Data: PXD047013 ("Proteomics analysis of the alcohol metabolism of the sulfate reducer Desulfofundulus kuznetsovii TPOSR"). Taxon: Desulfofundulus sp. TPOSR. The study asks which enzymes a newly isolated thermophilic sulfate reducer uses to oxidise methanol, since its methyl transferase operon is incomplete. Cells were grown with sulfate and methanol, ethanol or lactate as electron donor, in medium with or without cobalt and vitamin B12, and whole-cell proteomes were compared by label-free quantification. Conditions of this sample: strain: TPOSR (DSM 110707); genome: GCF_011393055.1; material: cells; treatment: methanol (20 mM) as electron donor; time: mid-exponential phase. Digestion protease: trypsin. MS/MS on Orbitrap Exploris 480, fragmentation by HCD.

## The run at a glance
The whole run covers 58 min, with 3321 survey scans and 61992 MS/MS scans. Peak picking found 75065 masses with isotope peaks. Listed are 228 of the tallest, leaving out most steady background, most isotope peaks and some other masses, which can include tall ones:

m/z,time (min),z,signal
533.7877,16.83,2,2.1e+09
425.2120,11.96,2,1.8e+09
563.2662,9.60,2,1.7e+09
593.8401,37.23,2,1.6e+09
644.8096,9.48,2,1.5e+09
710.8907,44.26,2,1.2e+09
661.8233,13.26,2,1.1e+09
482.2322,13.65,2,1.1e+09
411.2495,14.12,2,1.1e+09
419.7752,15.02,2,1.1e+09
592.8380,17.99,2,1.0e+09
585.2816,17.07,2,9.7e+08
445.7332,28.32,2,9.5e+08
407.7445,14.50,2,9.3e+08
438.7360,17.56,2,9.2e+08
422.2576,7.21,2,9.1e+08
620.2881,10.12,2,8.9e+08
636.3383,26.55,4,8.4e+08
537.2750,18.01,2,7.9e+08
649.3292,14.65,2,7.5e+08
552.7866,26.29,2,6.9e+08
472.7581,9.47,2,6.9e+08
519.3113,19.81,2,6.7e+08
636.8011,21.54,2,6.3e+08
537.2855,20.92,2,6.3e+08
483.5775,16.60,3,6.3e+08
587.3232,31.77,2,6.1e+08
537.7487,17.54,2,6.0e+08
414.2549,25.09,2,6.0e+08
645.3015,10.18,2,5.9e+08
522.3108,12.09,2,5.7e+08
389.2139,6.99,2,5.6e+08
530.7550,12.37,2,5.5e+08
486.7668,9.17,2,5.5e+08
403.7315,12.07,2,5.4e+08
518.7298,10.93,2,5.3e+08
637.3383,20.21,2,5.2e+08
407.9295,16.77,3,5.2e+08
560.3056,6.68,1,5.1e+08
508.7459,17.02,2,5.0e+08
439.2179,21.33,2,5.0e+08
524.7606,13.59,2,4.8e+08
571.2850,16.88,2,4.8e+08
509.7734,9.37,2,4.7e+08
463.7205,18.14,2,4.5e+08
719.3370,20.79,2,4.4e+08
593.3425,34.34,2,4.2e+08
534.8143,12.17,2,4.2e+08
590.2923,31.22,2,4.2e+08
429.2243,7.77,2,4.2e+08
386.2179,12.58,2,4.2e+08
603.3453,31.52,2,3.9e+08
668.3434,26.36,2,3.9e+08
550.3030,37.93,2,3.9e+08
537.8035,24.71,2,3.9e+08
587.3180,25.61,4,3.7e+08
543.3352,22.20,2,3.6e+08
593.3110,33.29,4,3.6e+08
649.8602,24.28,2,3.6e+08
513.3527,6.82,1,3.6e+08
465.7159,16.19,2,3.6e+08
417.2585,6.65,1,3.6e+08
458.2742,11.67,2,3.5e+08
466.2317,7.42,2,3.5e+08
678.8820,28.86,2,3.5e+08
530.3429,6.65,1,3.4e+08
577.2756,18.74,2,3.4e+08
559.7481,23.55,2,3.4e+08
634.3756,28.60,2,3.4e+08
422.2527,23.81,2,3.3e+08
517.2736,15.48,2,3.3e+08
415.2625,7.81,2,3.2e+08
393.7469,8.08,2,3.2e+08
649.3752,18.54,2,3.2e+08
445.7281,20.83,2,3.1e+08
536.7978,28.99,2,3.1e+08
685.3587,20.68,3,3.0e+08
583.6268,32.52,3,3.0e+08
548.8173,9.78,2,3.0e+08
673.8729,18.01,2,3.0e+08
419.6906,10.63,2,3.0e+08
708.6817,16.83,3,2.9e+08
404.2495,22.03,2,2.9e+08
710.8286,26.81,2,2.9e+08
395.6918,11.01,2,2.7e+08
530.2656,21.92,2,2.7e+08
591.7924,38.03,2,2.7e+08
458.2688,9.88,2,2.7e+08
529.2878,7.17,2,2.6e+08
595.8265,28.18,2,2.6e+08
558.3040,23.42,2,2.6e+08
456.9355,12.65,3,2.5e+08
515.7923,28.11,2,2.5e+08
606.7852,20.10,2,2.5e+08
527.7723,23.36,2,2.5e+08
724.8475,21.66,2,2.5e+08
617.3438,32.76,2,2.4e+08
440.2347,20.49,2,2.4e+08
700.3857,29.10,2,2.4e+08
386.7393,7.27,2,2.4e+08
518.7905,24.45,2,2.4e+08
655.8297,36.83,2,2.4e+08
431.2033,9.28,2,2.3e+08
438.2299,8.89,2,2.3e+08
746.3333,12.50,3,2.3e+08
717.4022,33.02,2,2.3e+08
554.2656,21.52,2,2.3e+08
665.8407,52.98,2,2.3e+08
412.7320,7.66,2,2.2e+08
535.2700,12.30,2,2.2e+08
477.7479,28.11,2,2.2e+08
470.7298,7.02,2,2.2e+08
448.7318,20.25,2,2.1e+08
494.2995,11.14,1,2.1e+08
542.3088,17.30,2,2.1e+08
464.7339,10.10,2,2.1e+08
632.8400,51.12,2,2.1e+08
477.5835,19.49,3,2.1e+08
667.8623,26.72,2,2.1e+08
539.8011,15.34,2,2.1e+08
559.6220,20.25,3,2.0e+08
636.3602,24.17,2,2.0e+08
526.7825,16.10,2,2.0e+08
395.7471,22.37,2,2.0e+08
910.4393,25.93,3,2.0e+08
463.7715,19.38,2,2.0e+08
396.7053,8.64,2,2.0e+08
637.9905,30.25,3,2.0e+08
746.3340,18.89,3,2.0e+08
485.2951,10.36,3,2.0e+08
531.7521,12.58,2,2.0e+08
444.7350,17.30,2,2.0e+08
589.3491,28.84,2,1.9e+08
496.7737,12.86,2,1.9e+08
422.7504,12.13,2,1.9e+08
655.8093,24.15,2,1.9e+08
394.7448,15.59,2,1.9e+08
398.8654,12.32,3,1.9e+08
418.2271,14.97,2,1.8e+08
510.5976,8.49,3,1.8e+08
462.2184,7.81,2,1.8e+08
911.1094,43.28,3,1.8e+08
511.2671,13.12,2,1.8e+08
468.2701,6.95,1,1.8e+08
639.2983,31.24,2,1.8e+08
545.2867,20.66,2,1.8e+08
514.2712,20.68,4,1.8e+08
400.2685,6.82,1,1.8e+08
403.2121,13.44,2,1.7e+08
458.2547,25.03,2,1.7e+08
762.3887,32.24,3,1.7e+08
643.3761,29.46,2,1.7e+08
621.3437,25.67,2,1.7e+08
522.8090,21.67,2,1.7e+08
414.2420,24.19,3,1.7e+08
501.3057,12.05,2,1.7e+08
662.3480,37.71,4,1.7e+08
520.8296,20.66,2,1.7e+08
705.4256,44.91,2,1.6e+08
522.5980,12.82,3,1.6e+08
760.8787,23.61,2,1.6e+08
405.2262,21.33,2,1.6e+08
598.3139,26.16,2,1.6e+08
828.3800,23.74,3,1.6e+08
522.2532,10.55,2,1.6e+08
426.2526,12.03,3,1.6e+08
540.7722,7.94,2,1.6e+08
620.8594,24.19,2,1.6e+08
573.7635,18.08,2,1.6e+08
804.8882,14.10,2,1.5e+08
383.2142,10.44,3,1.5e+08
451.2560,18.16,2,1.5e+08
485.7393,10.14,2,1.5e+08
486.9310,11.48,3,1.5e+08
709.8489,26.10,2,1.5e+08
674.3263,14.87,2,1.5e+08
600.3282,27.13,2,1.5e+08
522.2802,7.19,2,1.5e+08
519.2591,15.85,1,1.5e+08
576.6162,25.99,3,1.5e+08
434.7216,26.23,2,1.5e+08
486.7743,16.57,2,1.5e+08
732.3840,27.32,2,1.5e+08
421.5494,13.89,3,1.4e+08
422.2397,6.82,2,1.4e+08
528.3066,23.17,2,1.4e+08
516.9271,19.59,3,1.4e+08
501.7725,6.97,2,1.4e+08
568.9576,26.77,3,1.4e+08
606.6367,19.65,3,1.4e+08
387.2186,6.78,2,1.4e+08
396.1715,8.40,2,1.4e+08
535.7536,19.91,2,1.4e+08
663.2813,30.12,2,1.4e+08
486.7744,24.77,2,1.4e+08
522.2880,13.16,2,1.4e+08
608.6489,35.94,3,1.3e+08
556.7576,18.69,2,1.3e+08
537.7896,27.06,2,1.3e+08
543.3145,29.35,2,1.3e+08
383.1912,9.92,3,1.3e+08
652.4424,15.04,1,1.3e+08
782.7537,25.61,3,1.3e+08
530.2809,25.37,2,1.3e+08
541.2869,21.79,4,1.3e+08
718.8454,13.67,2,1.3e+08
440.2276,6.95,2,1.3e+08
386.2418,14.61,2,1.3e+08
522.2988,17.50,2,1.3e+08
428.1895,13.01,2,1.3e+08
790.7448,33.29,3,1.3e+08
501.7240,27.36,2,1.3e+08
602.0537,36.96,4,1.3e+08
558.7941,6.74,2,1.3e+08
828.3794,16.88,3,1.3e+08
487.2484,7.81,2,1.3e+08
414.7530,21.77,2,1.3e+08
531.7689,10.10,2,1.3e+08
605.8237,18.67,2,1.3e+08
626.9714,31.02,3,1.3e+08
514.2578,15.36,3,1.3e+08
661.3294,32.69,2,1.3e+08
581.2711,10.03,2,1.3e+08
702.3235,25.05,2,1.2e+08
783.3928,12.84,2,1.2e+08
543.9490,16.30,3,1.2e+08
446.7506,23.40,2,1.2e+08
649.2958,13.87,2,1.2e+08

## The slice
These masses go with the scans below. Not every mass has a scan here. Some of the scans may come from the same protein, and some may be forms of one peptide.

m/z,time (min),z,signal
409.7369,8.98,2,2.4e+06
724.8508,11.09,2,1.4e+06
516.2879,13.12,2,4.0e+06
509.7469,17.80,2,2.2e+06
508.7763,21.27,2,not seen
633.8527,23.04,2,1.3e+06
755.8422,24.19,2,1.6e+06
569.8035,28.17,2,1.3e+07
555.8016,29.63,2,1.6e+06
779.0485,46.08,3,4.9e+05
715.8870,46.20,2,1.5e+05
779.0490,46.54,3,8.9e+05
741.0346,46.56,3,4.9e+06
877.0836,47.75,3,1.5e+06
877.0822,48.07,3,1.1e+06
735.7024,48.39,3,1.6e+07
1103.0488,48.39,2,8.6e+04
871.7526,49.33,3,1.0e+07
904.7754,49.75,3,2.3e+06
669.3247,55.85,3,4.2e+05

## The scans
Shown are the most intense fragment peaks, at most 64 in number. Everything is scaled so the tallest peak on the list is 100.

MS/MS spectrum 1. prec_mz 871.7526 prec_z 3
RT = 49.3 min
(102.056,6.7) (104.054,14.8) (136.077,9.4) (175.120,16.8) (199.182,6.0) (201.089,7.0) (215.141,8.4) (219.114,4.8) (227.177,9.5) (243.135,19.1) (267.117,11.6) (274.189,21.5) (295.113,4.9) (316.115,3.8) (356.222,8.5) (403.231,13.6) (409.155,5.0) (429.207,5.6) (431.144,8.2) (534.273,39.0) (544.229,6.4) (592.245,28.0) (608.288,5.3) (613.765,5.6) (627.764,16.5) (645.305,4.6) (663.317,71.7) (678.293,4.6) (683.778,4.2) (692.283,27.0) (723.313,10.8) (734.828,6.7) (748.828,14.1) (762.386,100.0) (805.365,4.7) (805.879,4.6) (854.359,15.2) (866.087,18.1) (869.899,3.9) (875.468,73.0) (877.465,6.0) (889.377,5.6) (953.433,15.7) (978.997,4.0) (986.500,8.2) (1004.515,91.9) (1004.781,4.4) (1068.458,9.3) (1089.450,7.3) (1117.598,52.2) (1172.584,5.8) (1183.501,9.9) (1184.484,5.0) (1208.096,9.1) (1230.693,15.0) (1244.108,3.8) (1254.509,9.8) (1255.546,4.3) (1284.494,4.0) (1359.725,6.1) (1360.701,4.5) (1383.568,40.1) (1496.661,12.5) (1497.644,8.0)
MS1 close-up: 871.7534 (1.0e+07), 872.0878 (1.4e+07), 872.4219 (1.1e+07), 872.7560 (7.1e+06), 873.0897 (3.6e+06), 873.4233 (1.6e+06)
Peak labels:
762.386 → y6
1004.515 → y8
875.468 → y7
663.317 → y5
1117.598 → y9
1383.568 → b12
534.273 → y4
592.245 → b10++
692.283 → b12++
274.189 → y2
243.135 → internal EL
866.087 → p-NH3+++
175.120 → y1
627.764 → b11++
953.433 → b8
854.359 → b7
1230.693 → y10
104.054 → immonium M
748.828 → b13++
403.231 → y3
1496.661 → b13
267.117 → a2
723.313 → b6
1254.509 → b11
227.177 → internal LL
136.077 → immonium Y
1068.458 → b9
356.222 → internal ELL
215.141 → internal EL-CO
431.144 → internal DDAE
986.500 → y8-H2O
201.089 → internal AE
102.056 → immonium E
1359.725 → y11
199.182 → internal LL-CO
608.288 → b5
409.155 → b3
295.113 → b2
805.365 → b14++
645.305 → y5-H2O
683.778 → b12-NH3++
869.899 → b15++
316.115 → internal DAE
Sequence: YMNKADMVDDAELLELVEMEVR (prob. 99%)

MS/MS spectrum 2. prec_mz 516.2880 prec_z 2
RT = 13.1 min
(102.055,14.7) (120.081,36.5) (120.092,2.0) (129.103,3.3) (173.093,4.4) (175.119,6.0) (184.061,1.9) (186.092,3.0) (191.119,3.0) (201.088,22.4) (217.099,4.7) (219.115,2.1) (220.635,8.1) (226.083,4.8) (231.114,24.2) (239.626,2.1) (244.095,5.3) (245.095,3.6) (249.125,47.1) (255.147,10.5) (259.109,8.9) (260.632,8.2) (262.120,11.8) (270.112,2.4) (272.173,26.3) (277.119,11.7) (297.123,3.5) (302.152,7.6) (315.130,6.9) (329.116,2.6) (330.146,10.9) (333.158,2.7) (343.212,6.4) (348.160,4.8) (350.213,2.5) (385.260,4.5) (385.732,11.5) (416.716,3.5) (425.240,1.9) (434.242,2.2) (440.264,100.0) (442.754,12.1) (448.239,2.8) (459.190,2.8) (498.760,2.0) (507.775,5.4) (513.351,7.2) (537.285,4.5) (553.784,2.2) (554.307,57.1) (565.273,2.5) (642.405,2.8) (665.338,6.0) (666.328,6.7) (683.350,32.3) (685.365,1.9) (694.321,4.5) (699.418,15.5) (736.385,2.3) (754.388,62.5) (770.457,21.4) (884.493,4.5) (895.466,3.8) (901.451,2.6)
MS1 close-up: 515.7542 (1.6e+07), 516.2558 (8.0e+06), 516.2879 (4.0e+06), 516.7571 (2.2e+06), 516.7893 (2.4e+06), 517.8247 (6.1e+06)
Peak labels:
120.081 → immonium F
272.173 → y2
770.457 → y7
699.418 → y6
102.055 → immonium E
442.754 → y8++
262.120 → b2
385.732 → y7++
255.147 → y2-NH3
513.351 → y4
175.119 → y1
507.775 → p-NH3++
884.493 → y8
385.260 → y3
245.095 → b2-NH3
333.158 → b3
350.213 → y6++
434.242 → y8-NH3++
Sequence: FNAGEKIPR (prob. 99%)

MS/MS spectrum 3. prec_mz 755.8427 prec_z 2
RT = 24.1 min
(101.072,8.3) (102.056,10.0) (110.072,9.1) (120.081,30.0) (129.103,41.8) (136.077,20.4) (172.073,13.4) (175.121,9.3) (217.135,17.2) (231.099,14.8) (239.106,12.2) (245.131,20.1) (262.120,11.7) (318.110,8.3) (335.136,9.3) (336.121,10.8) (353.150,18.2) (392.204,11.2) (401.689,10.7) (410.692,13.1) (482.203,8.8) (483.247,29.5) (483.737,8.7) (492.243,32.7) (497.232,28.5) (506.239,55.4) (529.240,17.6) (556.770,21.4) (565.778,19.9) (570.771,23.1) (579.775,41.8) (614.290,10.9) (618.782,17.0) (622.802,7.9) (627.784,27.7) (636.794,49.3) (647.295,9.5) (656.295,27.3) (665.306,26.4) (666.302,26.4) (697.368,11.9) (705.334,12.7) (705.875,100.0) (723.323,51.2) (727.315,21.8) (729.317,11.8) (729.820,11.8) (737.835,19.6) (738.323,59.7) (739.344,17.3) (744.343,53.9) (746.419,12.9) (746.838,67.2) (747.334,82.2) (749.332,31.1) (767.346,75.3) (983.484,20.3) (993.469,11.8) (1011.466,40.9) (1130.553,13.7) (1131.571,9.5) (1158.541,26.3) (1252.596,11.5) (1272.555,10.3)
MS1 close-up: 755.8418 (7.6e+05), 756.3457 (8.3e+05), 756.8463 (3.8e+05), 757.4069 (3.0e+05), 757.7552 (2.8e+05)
Peak labels:
747.334 → p-NH3++
767.346 → b7
746.838 → p-H2O++
506.239 → b9++
744.343 → y6
636.794 → b11++
579.775 → b10++
1011.466 → b9
749.332 → b7-H2O
120.081 → immonium F
497.232 → b9-H2O++
627.784 → b11-H2O++
656.295 → b12-H2O++
666.302 → b6
665.306 → b12++
1158.541 → b10
570.771 → b10-H2O++
727.315 → y6-NH3
136.077 → immonium Y
245.131 → internal PF
353.150 → y3
529.240 → b5
217.135 → internal PF-CO
231.099 → a2
1130.553 → a10
172.073 → internal NG
239.106 → y2
993.469 → b9-H2O
262.120 → internal FN
1252.596 → y11
336.121 → y3-NH3
102.056 → a1
647.295 → y5
335.136 → y3-H2O
110.072 → immonium H
482.203 → y4-H2O
Sequence: EEGGRHTPFFNGY (prob. 99%)

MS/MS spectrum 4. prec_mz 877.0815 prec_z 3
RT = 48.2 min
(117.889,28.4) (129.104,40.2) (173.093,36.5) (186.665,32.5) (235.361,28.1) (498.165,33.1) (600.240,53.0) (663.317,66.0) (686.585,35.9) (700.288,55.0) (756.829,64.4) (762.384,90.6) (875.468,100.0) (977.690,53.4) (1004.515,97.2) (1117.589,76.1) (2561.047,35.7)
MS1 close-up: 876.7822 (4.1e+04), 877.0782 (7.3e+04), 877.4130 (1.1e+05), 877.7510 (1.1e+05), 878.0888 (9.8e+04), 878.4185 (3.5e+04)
Against scan 1, the neutral mass is about 15.99 Da heavier. Shared peaks include scan 1's y5, y6, y7, y8 and y9. Shifted by that mass, divided by the ion's charge: that scan's b10++ to 600.240, b12++ to 700.288, b13++ to 756.829.
Peak labels:
875.468 → y7
1004.515 → y8
762.384 → y6
1117.589 → y9
663.317 → y5
756.829 → b13++
700.288 → b12++
600.240 → b10++
Sequence: YMNKADM[+15.9949]VDDAELLELVEMEVR (prob. 55%); YM[+15.9949]NKADMVDDAELLELVEMEVR (prob. 30%)
The peaks do not settle the modification site.

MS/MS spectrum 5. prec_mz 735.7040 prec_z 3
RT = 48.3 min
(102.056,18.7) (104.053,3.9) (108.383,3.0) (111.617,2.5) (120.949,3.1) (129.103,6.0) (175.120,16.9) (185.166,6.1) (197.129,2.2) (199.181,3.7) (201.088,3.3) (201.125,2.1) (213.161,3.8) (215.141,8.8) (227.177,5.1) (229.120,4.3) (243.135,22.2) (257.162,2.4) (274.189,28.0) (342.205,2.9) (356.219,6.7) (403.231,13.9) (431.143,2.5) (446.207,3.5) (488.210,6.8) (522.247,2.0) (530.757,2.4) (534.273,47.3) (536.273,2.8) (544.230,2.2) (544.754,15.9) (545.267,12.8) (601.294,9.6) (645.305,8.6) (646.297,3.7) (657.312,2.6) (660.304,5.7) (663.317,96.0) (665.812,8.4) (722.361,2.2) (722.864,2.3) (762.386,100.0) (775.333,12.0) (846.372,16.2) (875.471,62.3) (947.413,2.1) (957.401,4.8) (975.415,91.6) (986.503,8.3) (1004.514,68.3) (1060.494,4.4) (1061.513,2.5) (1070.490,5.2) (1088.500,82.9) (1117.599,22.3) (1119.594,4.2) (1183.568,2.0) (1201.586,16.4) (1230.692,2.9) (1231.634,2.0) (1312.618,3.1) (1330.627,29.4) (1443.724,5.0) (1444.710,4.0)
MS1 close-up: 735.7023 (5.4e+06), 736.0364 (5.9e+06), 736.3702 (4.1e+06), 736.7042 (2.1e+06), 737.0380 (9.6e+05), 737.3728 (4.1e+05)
Against scan 1, this peptide measures about 408.15 Da lighter. The peaks in common include scan 1's y3, y4, y5, y6, y7, y8, y9 and y10. Moved by the same mass, divided by the ion's charge: scan 1's b7 to 446.207 (b4 here), b9 to 660.304 (b6 here), b11 to 846.372 (b8 here), b12 to 975.415 (b9 here), b12++ to 488.210 (b9++ here).
Peak labels:
762.386 → y6
663.317 → y5
975.415 → b9
1088.500 → b10
1004.514 → y8
875.471 → y7
534.273 → y4
1330.627 → b12
274.189 → y2
1117.599 → y9
243.135 → internal EL
102.056 → immonium E
175.120 → y1
1201.586 → b11
846.372 → b8
544.754 → b10++
403.231 → y3
775.333 → b7
601.294 → b11++
215.141 → internal EL-CO
645.305 → y5-H2O
665.812 → b12++
986.503 → y8-H2O
488.210 → b9++
356.219 → internal ELL
185.166 → internal LV-CO
660.304 → b6
1070.490 → b10-H2O
227.177 → internal LL
1443.724 → b13
957.401 → b9-H2O
229.120 → internal VE
104.053 → immonium M
213.161 → internal LV
199.181 → internal LL-CO
446.207 → b4
201.088 → internal AE
1312.618 → b12-H2O
1230.692 → y10
342.205 → internal ELV
431.143 → internal DDAE
257.162 → y2-NH3
722.864 → b13++ iso1
722.361 → b13++
947.413 → a9
201.125 → internal VE-CO
1183.568 → b11-H2O
Sequence: KADMVDDAELLELVEMEVR (prob. 99%)

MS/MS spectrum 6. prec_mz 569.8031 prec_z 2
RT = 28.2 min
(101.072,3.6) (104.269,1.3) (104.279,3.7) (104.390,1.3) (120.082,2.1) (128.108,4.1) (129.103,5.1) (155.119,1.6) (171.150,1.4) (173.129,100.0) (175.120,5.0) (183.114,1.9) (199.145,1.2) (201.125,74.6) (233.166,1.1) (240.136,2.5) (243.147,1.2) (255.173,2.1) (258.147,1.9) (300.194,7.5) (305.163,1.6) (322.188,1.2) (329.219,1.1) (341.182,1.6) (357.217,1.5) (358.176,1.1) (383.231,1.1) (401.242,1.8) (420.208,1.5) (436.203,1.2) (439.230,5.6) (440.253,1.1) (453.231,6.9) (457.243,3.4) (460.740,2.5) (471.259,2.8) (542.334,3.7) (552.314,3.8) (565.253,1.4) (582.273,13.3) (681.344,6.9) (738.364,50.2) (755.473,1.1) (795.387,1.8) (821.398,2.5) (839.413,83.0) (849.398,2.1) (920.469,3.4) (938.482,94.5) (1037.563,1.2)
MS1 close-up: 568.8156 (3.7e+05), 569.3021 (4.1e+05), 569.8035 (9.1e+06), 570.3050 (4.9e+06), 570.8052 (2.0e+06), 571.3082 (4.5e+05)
Peak labels:
173.129 → a2
938.482 → y8
839.413 → y7
201.125 → b2
738.364 → y6
582.273 → y4
300.194 → b3
681.344 → y5
453.231 → y3
175.120 → y1
920.469 → y8-H2O
821.398 → y7-H2O
460.740 → y8-H2O++
240.136 → internal VTG-H2O
120.082 → immonium F
258.147 → internal VTG
183.114 → b2-H2O
401.242 → b4
305.163 → y2-NH3
357.217 → internal VVTG
420.208 → y7++
171.150 → internal VV-CO
565.253 → y4-NH3
322.188 → y2
436.203 → y3-NH3
199.145 → internal VV
440.253 → b5-H2O
383.231 → b4-H2O
Sequence: TVVTGVEMFR (prob. 99%)

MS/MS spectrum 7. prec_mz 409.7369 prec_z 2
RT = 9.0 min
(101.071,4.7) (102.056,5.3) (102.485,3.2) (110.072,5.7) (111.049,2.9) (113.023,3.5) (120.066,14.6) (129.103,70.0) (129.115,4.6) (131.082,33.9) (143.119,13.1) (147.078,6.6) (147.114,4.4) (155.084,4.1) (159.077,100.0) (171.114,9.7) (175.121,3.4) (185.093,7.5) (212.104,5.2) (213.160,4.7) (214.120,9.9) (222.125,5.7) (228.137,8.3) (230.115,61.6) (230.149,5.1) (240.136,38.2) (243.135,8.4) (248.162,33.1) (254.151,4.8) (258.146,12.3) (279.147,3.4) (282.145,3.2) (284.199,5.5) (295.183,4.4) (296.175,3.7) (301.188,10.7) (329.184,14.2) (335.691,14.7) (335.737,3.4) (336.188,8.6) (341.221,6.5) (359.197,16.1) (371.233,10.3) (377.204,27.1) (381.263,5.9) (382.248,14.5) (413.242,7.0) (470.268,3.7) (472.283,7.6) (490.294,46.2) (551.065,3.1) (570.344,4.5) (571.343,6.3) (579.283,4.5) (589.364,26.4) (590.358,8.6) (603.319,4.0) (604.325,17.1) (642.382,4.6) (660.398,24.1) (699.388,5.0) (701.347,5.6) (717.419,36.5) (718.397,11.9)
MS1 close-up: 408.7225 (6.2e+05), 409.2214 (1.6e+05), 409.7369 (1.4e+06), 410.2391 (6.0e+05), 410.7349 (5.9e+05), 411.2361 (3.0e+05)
Peak labels:
159.077 → b2
230.115 → b3
490.294 → y4
240.136 → internal EK-H2O
717.419 → y7
131.082 → a2
248.162 → y2
377.204 → y3
589.364 → y5
660.398 → y6
359.197 → y3-H2O
120.066 → y1
329.184 → b4
143.119 → internal AV-CO
258.146 → internal EK
301.188 → a4
371.233 → internal IEK
171.114 → internal AV
243.135 → internal IE
228.137 → internal GAV
472.283 → y4-H2O
413.242 → internal AVIE
341.221 → internal GAVI
571.343 → y5-H2O
284.199 → internal AVI
102.056 → y1-H2O
212.104 → b3-H2O
230.149 → y2-H2O
213.160 → internal VI
642.382 → y6-H2O
295.183 → y5++
Sequence: TGAVIEKT (prob. 99%)

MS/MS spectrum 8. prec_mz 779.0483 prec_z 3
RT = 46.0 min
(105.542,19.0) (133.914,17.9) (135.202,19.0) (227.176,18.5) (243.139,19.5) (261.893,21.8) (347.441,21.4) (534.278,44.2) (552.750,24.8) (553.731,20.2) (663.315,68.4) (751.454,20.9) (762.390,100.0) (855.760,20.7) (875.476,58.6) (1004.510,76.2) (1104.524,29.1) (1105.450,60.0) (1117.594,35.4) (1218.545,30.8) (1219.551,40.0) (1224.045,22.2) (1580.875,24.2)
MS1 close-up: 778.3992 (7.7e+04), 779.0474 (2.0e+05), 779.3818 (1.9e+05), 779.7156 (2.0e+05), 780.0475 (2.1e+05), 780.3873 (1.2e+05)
Relative to scan 5, the neutral mass is about 130.03 Da heavier. Recurring here: that scan's y4, y5, y6, y7, y8 and y9. Moved by the same mass: that scan's b9 to 1105.450 (b10 here), b10 to 1218.545 (b11 here).
Peak labels:
762.390 → y6
1004.510 → y8
663.315 → y5
1105.450 → b10
875.476 → y7
534.278 → y4
1219.551 → b11 iso1
1117.594 → y9
1218.545 → b11
227.176 → internal LL
Sequence: NKADM[+15.9949]VDDAELLELVEMEVR (prob. 90%)

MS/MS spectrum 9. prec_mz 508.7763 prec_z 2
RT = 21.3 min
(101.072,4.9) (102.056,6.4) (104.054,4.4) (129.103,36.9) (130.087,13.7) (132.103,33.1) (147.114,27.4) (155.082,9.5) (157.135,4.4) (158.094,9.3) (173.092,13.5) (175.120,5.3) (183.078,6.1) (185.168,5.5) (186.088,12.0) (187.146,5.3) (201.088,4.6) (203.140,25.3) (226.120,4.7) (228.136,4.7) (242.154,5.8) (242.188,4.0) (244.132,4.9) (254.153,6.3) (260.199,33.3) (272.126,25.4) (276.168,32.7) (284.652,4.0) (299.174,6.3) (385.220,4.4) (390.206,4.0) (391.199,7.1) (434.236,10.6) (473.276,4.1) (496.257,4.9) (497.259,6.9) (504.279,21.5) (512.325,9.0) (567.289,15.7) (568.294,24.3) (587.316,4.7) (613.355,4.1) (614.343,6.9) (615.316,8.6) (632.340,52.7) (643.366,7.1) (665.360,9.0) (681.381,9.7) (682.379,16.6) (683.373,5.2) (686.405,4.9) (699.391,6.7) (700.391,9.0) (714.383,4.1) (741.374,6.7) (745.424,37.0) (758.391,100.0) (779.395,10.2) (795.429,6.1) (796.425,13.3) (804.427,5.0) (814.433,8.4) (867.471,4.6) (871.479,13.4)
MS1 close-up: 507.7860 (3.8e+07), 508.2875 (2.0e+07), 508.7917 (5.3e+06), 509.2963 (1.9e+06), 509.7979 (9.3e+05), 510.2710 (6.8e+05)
Peak labels:
632.340 → y5
745.424 → y6
276.168 → y2
272.126 → b3
504.279 → y4
158.094 → y1-NH3
615.316 → y5-NH3
391.199 → y3
741.374 → b7
175.120 → y1
101.072 → immonium Q
244.132 → a3
Sequence: GDVLQIDTR (prob. 99%)

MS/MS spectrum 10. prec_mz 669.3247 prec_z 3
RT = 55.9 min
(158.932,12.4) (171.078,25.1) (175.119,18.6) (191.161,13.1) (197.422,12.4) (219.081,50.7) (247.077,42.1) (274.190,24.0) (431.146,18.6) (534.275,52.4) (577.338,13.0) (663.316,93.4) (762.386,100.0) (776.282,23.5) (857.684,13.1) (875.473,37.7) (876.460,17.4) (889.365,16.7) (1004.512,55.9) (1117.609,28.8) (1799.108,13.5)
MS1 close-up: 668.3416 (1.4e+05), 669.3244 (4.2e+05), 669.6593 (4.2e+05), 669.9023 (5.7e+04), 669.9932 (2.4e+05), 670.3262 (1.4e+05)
Relative to scan 5, the neutral mass is about 199.14 Da lighter. The peaks in common include scan 5's y1, y2, y4, y5, y6, y7, y8 and y9. Shifted by that mass: that scan's b9 to 776.282 (b7 here), b10 to 889.365 (b8 here).
Peak labels:
762.386 → y6
663.316 → y5
1004.512 → y8
534.275 → y4
219.081 → a2
247.077 → b2
875.473 → y7
1117.609 → y9
274.190 → y2
776.282 → b7
175.119 → y1
431.146 → internal DDAE
889.365 → b8
Sequence: DMVDDAELLELVEMEVR (prob. 99%)

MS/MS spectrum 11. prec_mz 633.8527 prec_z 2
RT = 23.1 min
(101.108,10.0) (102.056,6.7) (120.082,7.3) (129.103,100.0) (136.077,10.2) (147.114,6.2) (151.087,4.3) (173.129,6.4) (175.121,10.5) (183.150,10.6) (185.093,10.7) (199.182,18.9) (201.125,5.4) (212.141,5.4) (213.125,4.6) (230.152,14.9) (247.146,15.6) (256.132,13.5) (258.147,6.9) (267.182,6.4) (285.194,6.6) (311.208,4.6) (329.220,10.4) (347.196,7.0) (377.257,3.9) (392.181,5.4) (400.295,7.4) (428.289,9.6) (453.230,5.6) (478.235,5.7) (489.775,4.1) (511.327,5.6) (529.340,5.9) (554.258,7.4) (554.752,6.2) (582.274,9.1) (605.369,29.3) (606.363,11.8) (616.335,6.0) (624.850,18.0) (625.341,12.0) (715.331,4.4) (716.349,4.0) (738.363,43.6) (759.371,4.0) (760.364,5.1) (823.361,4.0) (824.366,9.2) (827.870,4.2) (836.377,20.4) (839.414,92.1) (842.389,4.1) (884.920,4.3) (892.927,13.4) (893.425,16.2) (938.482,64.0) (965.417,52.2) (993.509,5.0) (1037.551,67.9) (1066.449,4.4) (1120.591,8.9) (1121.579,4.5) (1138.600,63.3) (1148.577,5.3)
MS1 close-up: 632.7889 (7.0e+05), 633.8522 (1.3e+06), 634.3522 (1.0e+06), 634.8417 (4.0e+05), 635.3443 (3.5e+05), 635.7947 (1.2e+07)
Relative to scan 6, the neutral mass is about 128.10 Da heavier. Shared peaks include that scan's y1, y3, y4, y6, y7 and y8. Shifted by that mass: that scan's b2 to 329.220 (b3 here), b3 to 428.289 (b4 here), b4 to 529.340 (b5 here).
Peak labels:
839.414 → y7
1037.551 → y9
938.482 → y8
1138.600 → y10
738.363 → y6
624.850 → p-H2O++
230.152 → b2
625.341 → p-NH3++
175.121 → y1
329.220 → b3
101.108 → a1
428.289 → b4
582.274 → y4
1120.591 → y10-H2O
400.295 → a4
120.082 → immonium F
258.147 → internal VTG
102.056 → immonium E
173.129 → internal TV-CO
529.340 → b5
511.327 → b5-H2O
453.230 → y3
201.125 → internal TV
212.141 → b2-H2O
311.208 → b3-H2O
213.125 → b2-NH3
1121.579 → y10-NH3
Sequence: KTVVTGVEMFR (prob. 99%)

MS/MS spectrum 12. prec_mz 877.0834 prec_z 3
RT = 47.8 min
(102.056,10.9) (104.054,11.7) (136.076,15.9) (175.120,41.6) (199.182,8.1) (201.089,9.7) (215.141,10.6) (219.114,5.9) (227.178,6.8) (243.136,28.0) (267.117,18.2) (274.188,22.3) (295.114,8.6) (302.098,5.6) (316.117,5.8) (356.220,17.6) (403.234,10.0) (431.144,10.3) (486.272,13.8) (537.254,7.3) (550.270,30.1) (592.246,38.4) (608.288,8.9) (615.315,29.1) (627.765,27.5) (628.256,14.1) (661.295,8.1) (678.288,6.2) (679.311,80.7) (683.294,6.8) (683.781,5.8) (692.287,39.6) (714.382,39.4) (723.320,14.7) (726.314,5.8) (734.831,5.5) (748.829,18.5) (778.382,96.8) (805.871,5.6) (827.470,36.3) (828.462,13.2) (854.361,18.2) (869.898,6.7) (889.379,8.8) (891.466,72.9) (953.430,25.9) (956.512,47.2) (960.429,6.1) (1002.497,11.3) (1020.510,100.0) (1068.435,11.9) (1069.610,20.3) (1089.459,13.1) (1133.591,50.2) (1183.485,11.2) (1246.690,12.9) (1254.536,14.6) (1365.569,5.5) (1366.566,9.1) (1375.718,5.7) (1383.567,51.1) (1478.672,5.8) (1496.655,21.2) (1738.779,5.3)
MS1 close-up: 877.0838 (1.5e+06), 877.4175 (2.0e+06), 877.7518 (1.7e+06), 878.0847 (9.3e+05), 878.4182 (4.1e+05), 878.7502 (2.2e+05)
Compared with scan 1, this peptide measures about 15.99 Da heavier. The peaks in common include that scan's b12, b12++, b13, b13++, b15++, y1, y2 and y3. Shifted by that mass: scan 1's y4 to 550.270, y5 to 679.311, y6 to 778.382, y7 to 891.466, y8 to 1020.510.
Peak labels:
1020.510 → y8
778.382 → y6
679.311 → y5
891.466 → y7
1383.567 → b12
1133.591 → y9
956.512 → y8-CH4SO
175.120 → y1
692.287 → b12++
714.382 → y6-CH4SO
592.246 → b10++
827.470 → y7-CH4SO
550.270 → y4
615.315 → y5-CH4SO
243.136 → internal EL
627.765 → b11++
953.430 → b8
274.188 → y2
1496.655 → b13
748.829 → b13++
267.117 → a2
854.361 → b7
356.220 → internal ELL
136.076 → immonium Y
723.320 → b6
1254.536 → b11
486.272 → y4-CH4SO
1246.690 → y10
104.054 → immonium M
1002.497 → y8-H2O
1183.485 → b10
102.056 → immonium E
215.141 → internal EL-CO
431.144 → internal DDAE
403.234 → y3
201.089 → internal AE
1366.566 → b12-H2O iso1
608.288 → b5
295.114 → b2
199.182 → internal LL-CO
537.254 → b4
227.178 → internal LL
869.898 → b15++
316.117 → internal DAE
683.781 → b12-NH3++
1375.718 → y11
302.098 → internal DDA
1365.569 → b12-H2O
1738.779 → b15
Sequence: YMNKADMVDDAELLELVEM[+15.9949]EVR (prob. 99%)

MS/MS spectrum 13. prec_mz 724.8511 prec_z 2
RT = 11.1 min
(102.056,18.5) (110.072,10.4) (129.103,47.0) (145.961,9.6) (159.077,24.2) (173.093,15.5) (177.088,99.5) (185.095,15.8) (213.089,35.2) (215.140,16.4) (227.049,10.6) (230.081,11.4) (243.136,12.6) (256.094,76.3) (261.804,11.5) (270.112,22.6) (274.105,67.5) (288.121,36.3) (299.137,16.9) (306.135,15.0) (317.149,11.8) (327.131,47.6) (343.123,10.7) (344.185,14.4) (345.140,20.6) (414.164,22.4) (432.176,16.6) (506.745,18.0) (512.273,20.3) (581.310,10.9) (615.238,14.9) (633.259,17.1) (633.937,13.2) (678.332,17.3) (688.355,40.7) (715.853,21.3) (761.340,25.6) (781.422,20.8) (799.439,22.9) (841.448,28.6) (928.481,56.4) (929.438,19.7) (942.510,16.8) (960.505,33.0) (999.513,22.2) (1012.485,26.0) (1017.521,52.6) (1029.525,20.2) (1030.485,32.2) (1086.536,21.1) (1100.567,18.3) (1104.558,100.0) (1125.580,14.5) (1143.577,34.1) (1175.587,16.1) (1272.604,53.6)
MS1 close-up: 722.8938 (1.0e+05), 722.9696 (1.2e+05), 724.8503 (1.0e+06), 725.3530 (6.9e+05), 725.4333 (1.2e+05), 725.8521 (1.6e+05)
Peak labels:
1104.558 → y12
177.088 → y2
256.094 → b3-H2O
274.105 → b3
1272.604 → b14
1017.521 → y11
327.131 → b4-H2O
688.355 → y7
288.121 → y3-H2O
1143.577 → b13
960.505 → y10
1030.485 → b12
1012.485 → b12-H2O
761.340 → b9
159.077 → y2-H2O
414.164 → b5-H2O
999.513 → y11-H2O
715.853 → p-H2O++
1086.536 → y12-H2O
345.140 → b4
512.273 → internal PATLE
929.438 → b11
102.056 → immonium E
506.745 → b12-H2O++
678.332 → b15-H2O++
633.259 → b8
432.176 → b5
215.140 → internal TL
1175.587 → y13
173.093 → internal TA
306.135 → y3
615.238 → b8-H2O
344.185 → internal TLE
243.136 → internal LE
317.149 → a4
Sequence: GDTASGGSKPATLETG (prob. 99%)

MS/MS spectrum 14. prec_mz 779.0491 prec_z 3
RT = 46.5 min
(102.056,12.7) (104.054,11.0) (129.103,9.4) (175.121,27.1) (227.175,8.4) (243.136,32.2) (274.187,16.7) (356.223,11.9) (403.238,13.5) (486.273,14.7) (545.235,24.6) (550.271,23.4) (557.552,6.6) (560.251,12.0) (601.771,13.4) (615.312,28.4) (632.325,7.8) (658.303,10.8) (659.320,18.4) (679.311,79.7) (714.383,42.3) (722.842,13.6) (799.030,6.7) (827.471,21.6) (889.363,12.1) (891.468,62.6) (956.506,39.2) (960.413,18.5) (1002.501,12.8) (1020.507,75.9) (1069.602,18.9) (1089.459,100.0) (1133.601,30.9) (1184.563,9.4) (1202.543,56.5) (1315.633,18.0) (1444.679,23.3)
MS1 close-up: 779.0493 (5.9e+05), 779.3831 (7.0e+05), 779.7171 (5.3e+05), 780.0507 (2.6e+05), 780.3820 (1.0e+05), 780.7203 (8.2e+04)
Against scan 12, the neutral mass is about 294.10 Da lighter. The peaks in common include that scan's y1, y2, y3, y4, y5, y7, y8 and y9. Shifted by that mass: scan 12's b7 to 560.251 (b5 here), b8 to 659.320 (b6 here), b10 to 889.363 (b8 here), b11 to 960.413 (b9 here), b12 to 1089.459 (b10 here).
Peak labels:
1089.459 → b10
679.311 → y5
1020.507 → y8
891.468 → y7
1202.543 → b11
714.383 → y6-CH4SO
956.506 → y8-CH4SO
243.136 → internal EL
1133.601 → y9
615.312 → y5-CH4SO
175.121 → y1
545.235 → b10++
550.271 → y4
1444.679 → b13
827.471 → y7-CH4SO
1069.602 → y9-CH4SO
960.413 → b9
659.320 → b6
1315.633 → b12
274.187 → y2
486.273 → y4-CH4SO
722.842 → b13++
403.238 → y3
601.771 → b11++
1002.501 → y8-H2O
102.056 → immonium E
889.363 → b8
560.251 → b5
356.223 → internal ELL
104.054 → immonium M
658.303 → b12++
227.175 → internal LL
Sequence: NKADMVDDAELLELVEM[+15.9949]EVR (prob. 98%)

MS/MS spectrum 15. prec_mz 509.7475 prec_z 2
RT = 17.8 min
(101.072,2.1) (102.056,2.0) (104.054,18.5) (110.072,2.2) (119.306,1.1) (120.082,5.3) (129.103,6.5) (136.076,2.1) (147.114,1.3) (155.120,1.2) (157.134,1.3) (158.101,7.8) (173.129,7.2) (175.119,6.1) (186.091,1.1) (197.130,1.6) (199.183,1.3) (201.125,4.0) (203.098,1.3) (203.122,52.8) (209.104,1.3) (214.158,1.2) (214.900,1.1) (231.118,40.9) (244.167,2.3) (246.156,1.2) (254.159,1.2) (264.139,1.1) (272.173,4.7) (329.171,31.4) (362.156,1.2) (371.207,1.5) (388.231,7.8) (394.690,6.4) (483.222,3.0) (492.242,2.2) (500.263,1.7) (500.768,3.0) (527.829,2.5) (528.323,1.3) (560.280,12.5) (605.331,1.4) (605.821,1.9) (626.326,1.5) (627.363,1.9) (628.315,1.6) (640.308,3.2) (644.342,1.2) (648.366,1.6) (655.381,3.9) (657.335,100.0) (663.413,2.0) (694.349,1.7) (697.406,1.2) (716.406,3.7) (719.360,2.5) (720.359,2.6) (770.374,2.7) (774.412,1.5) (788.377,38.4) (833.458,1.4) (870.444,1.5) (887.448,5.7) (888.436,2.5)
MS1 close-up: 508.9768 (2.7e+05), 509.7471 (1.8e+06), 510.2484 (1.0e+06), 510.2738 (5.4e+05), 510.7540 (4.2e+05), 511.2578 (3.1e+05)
Peak labels:
657.335 → y6
203.122 → a2
231.118 → b2
788.377 → y7
329.171 → y6++
104.054 → immonium M
560.280 → y5
388.231 → y3
394.690 → y7++
175.119 → y1
887.448 → y8
640.308 → y6-NH3
483.222 → internal PGDNV
770.374 → y7-H2O
371.207 → y3-NH3
362.156 → b3
Sequence: MVMPGDNVR (prob. 99%)

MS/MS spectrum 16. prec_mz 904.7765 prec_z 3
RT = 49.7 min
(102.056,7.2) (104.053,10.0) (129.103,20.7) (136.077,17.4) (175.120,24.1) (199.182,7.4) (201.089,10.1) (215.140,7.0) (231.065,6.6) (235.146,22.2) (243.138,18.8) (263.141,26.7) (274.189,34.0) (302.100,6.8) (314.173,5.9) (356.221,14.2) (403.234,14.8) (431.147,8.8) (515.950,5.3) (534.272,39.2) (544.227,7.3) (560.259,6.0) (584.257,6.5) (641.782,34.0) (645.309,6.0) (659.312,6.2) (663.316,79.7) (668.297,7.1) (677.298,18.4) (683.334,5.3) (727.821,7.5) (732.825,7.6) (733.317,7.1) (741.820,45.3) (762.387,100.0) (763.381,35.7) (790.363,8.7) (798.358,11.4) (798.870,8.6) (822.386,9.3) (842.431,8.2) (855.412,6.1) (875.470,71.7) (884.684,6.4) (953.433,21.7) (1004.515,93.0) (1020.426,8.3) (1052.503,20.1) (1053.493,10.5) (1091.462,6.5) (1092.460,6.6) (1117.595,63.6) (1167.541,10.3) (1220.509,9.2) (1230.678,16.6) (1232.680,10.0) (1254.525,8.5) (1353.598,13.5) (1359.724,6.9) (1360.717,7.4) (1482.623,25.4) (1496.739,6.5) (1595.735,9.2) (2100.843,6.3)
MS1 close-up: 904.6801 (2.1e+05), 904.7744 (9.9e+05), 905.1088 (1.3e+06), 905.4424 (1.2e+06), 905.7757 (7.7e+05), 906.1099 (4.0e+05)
Relative to scan 1, the neutral mass is about 99.07 Da heavier. Recurring here: that scan's y4, y5, y6, y7, y8, y9, y10 and y11. Shifted by that mass, divided by the ion's charge: scan 1's b6 to 822.386 (b7 here), b7 to 953.433 (b8 here), b8 to 1052.503 (b9 here), b9 to 1167.541 (b10 here), b10++ to 641.782 (b11++ here).
Peak labels:
762.387 → y6
1004.515 → y8
663.316 → y5
875.470 → y7
1117.595 → y9
741.820 → b13++
534.272 → y4
641.782 → b11++
274.189 → y2
263.141 → b2
1482.623 → b13
175.120 → y1
235.146 → a2
953.433 → b8
1052.503 → b9
243.138 → internal EL
677.298 → b12++
136.077 → immonium Y
1230.678 → y10
403.234 → y3
356.221 → internal ELL
1353.598 → b12
798.358 → b14++
1167.541 → b10
201.089 → internal AE
104.053 → immonium M
822.386 → b7
1595.735 → b14
431.147 → internal DDAE
732.825 → b13-H2O++
1360.717 → y11 iso1
102.056 → immonium E
733.317 → b13-NH3++
668.297 → b12-H2O++
215.140 → internal EL-CO
1359.724 → y11
302.100 → internal DDA
584.257 → b10++
645.309 → y5-H2O
314.173 → internal AEL
Sequence: VYMNKADMVDDAELLELVEMEVR (prob. 99%)

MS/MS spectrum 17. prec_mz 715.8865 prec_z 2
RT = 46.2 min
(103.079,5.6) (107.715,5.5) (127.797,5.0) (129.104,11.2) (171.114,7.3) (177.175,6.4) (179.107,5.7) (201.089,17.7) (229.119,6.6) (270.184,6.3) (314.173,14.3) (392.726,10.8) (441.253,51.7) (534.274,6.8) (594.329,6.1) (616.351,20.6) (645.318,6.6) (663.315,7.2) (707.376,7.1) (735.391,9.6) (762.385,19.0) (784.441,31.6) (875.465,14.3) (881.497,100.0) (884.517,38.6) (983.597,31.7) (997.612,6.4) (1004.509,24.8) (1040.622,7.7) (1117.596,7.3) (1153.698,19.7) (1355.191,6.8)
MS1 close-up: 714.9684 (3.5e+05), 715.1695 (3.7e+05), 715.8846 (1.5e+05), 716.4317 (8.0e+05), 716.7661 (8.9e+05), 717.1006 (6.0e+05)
Relative to scan 10, the neutral mass is about 575.19 Da lighter. Recurring here: that scan's y4, y5, y6, y7, y8 and y9. Moved by the same mass: that scan's b7 to 201.089 (b2 here), b8 to 314.173 (b3 here).
Peak labels:
1004.509 → y8
762.385 → y6
201.089 → b2
875.465 → y7
314.173 → b3
1117.596 → y9
663.315 → y5
707.376 → p-NH3++
534.274 → y4
Sequence: AELLELVEMEVR (prob. 99%)

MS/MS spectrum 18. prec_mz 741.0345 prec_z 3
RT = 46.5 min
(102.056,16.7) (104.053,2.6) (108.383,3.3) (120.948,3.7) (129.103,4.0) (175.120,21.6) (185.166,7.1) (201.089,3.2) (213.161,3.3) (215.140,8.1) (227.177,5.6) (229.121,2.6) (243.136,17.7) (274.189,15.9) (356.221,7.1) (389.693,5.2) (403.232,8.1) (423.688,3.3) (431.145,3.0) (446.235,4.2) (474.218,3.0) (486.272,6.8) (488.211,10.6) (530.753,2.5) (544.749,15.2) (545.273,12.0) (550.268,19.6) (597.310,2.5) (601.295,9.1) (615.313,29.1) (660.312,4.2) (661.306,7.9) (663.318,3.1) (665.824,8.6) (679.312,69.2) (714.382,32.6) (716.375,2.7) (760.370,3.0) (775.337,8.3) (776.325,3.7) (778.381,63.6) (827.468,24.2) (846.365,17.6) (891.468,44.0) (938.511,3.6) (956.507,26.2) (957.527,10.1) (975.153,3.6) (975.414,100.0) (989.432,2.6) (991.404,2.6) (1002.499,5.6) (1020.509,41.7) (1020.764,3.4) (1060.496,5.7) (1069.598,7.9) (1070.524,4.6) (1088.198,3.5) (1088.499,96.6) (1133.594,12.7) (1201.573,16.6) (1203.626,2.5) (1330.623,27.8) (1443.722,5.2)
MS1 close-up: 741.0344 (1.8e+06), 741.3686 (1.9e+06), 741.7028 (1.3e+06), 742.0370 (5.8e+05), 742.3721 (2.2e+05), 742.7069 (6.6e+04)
Against scan 5, the neutral mass is about 15.99 Da heavier. Shared peaks include scan 5's b11, b11++, b12, b12++, b13, y1, y2 and y3. Shifted by that mass: that scan's y4 to 550.268, y5 to 679.312, y6 to 778.381, y7 to 891.468, y8 to 1020.509.
Peak labels:
975.414 → b9
1088.499 → b10
679.312 → y5
778.381 → y6
891.468 → y7
1020.509 → y8
714.382 → y6-CH4SO
615.313 → y5-CH4SO
1330.623 → b12
956.507 → y8-CH4SO
827.468 → y7-CH4SO
175.120 → y1
550.268 → y4
243.136 → internal EL
846.365 → b8
102.056 → immonium E
1201.573 → b11
274.189 → y2
544.749 → b10++
1133.594 → y9
545.273 → b5
488.211 → b9++
601.295 → b11++
665.824 → b12++
775.337 → b7
215.140 → internal EL-CO
403.232 → y3
661.306 → y5-H2O
1069.598 → y9-CH4SO
356.221 → internal ELL
185.166 → internal LV-CO
486.272 → y4-CH4SO
1002.499 → y8-H2O
227.177 → internal LL
389.693 → y6++
1443.722 → b13
660.312 → b6
446.235 → y7++
213.161 → internal LV
423.688 → b8++
201.089 → internal AE
431.145 → internal DDAE
760.370 → y6-H2O
229.121 → internal VE
104.053 → immonium M
Sequence: KADMVDDAELLELVEM[+15.9949]EVR (prob. 99%)

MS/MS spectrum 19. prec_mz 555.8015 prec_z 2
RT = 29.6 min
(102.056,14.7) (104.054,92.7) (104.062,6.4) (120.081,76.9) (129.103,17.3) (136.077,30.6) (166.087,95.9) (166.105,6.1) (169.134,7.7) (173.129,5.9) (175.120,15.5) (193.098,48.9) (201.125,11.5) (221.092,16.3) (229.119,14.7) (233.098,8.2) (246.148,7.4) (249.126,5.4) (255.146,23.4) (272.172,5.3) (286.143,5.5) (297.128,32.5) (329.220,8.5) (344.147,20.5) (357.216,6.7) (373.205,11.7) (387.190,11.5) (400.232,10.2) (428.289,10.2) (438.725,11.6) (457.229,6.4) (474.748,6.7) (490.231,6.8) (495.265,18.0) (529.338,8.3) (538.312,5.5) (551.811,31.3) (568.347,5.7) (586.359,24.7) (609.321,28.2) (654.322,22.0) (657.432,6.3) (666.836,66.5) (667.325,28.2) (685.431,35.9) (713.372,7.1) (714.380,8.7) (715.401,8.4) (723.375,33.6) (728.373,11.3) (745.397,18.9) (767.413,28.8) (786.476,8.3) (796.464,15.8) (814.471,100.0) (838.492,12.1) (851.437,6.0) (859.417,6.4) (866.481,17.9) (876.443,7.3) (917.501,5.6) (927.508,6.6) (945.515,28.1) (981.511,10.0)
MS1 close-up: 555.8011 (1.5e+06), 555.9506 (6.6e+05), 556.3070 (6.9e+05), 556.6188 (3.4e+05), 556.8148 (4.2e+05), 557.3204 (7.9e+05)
Relative to scan 11, this peptide measures about 156.10 Da lighter. Shared peaks include that scan's b3, b4 and b5. Shifted by that mass: scan 11's y3 to 297.128 (y2 here).
Peak labels:
814.471 → b8
166.087 → y1
104.054 → immonium M
120.081 → immonium F
685.431 → b7
297.128 → y2
945.515 → b9
586.359 → b6
796.464 → b8-H2O
229.119 → internal VE
102.056 → immonium E
387.190 → internal TGVE
201.125 → internal TV
428.289 → b4
329.220 → b3
529.338 → b5
786.476 → a8
357.216 → internal VVTG
927.508 → b9-H2O
657.432 → a7
173.129 → internal TV-CO
568.347 → b6-H2O
286.143 → internal GVE
Sequence: KTVVTGVEMF (prob. 99%)

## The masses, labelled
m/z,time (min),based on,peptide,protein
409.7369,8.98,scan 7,TGAVIEKT,efp
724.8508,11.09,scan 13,GDTASGGSKPATLETG,efp
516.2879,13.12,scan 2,FNAGEKIPR,efp
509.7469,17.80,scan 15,MVMPGDNVR,tuf
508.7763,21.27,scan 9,GDVLQIDTR,efp
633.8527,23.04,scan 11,KTVVTGVEMFR,tuf
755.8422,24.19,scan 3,EEGGRHTPFFNGY,tuf
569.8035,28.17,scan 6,TVVTGVEMFR,tuf
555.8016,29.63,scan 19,KTVVTGVEMF,tuf
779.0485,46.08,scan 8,NKADM[+15.9949]VDDAELLELVEMEVR,tuf
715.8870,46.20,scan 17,AELLELVEMEVR,tuf
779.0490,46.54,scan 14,NKADMVDDAELLELVEM[+15.9949]EVR,tuf
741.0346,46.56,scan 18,KADMVDDAELLELVEM[+15.9949]EVR,tuf
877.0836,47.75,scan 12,YMNKADMVDDAELLELVEM[+15.9949]EVR,tuf
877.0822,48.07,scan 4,YMNKADM[+15.9949]VDDAELLELVEMEVR (site uncertain),tuf
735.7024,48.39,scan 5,KADMVDDAELLELVEMEVR,tuf
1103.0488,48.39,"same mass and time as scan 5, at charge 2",KADMVDDAELLELVEMEVR,tuf
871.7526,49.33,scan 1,YMNKADMVDDAELLELVEMEVR,tuf
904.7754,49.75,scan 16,VYMNKADMVDDAELLELVEMEVR,tuf
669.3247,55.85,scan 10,DMVDDAELLELVEMEVR,tuf

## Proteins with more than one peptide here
- Scans 1, 3, 4, 5, 6, 8, 10, 11, 12, 14, 15, 16, 17, 18 and 19: 11 peptides of Elongation factor Tu (tuf, A0A1M6M036, Desulfofundulus thermosubterraneus). These scans cover residues 133-155, 259-269, 321-333 and 356-364 of its 400 residues.
- Scans 2, 7, 9 and 13: 4 peptides of Elongation factor P (efp, A0A1M6GIG3, Desulfofundulus thermosubterraneus). These scans cover residues 46-62, 142-157 and 169-177 of its 185 residues.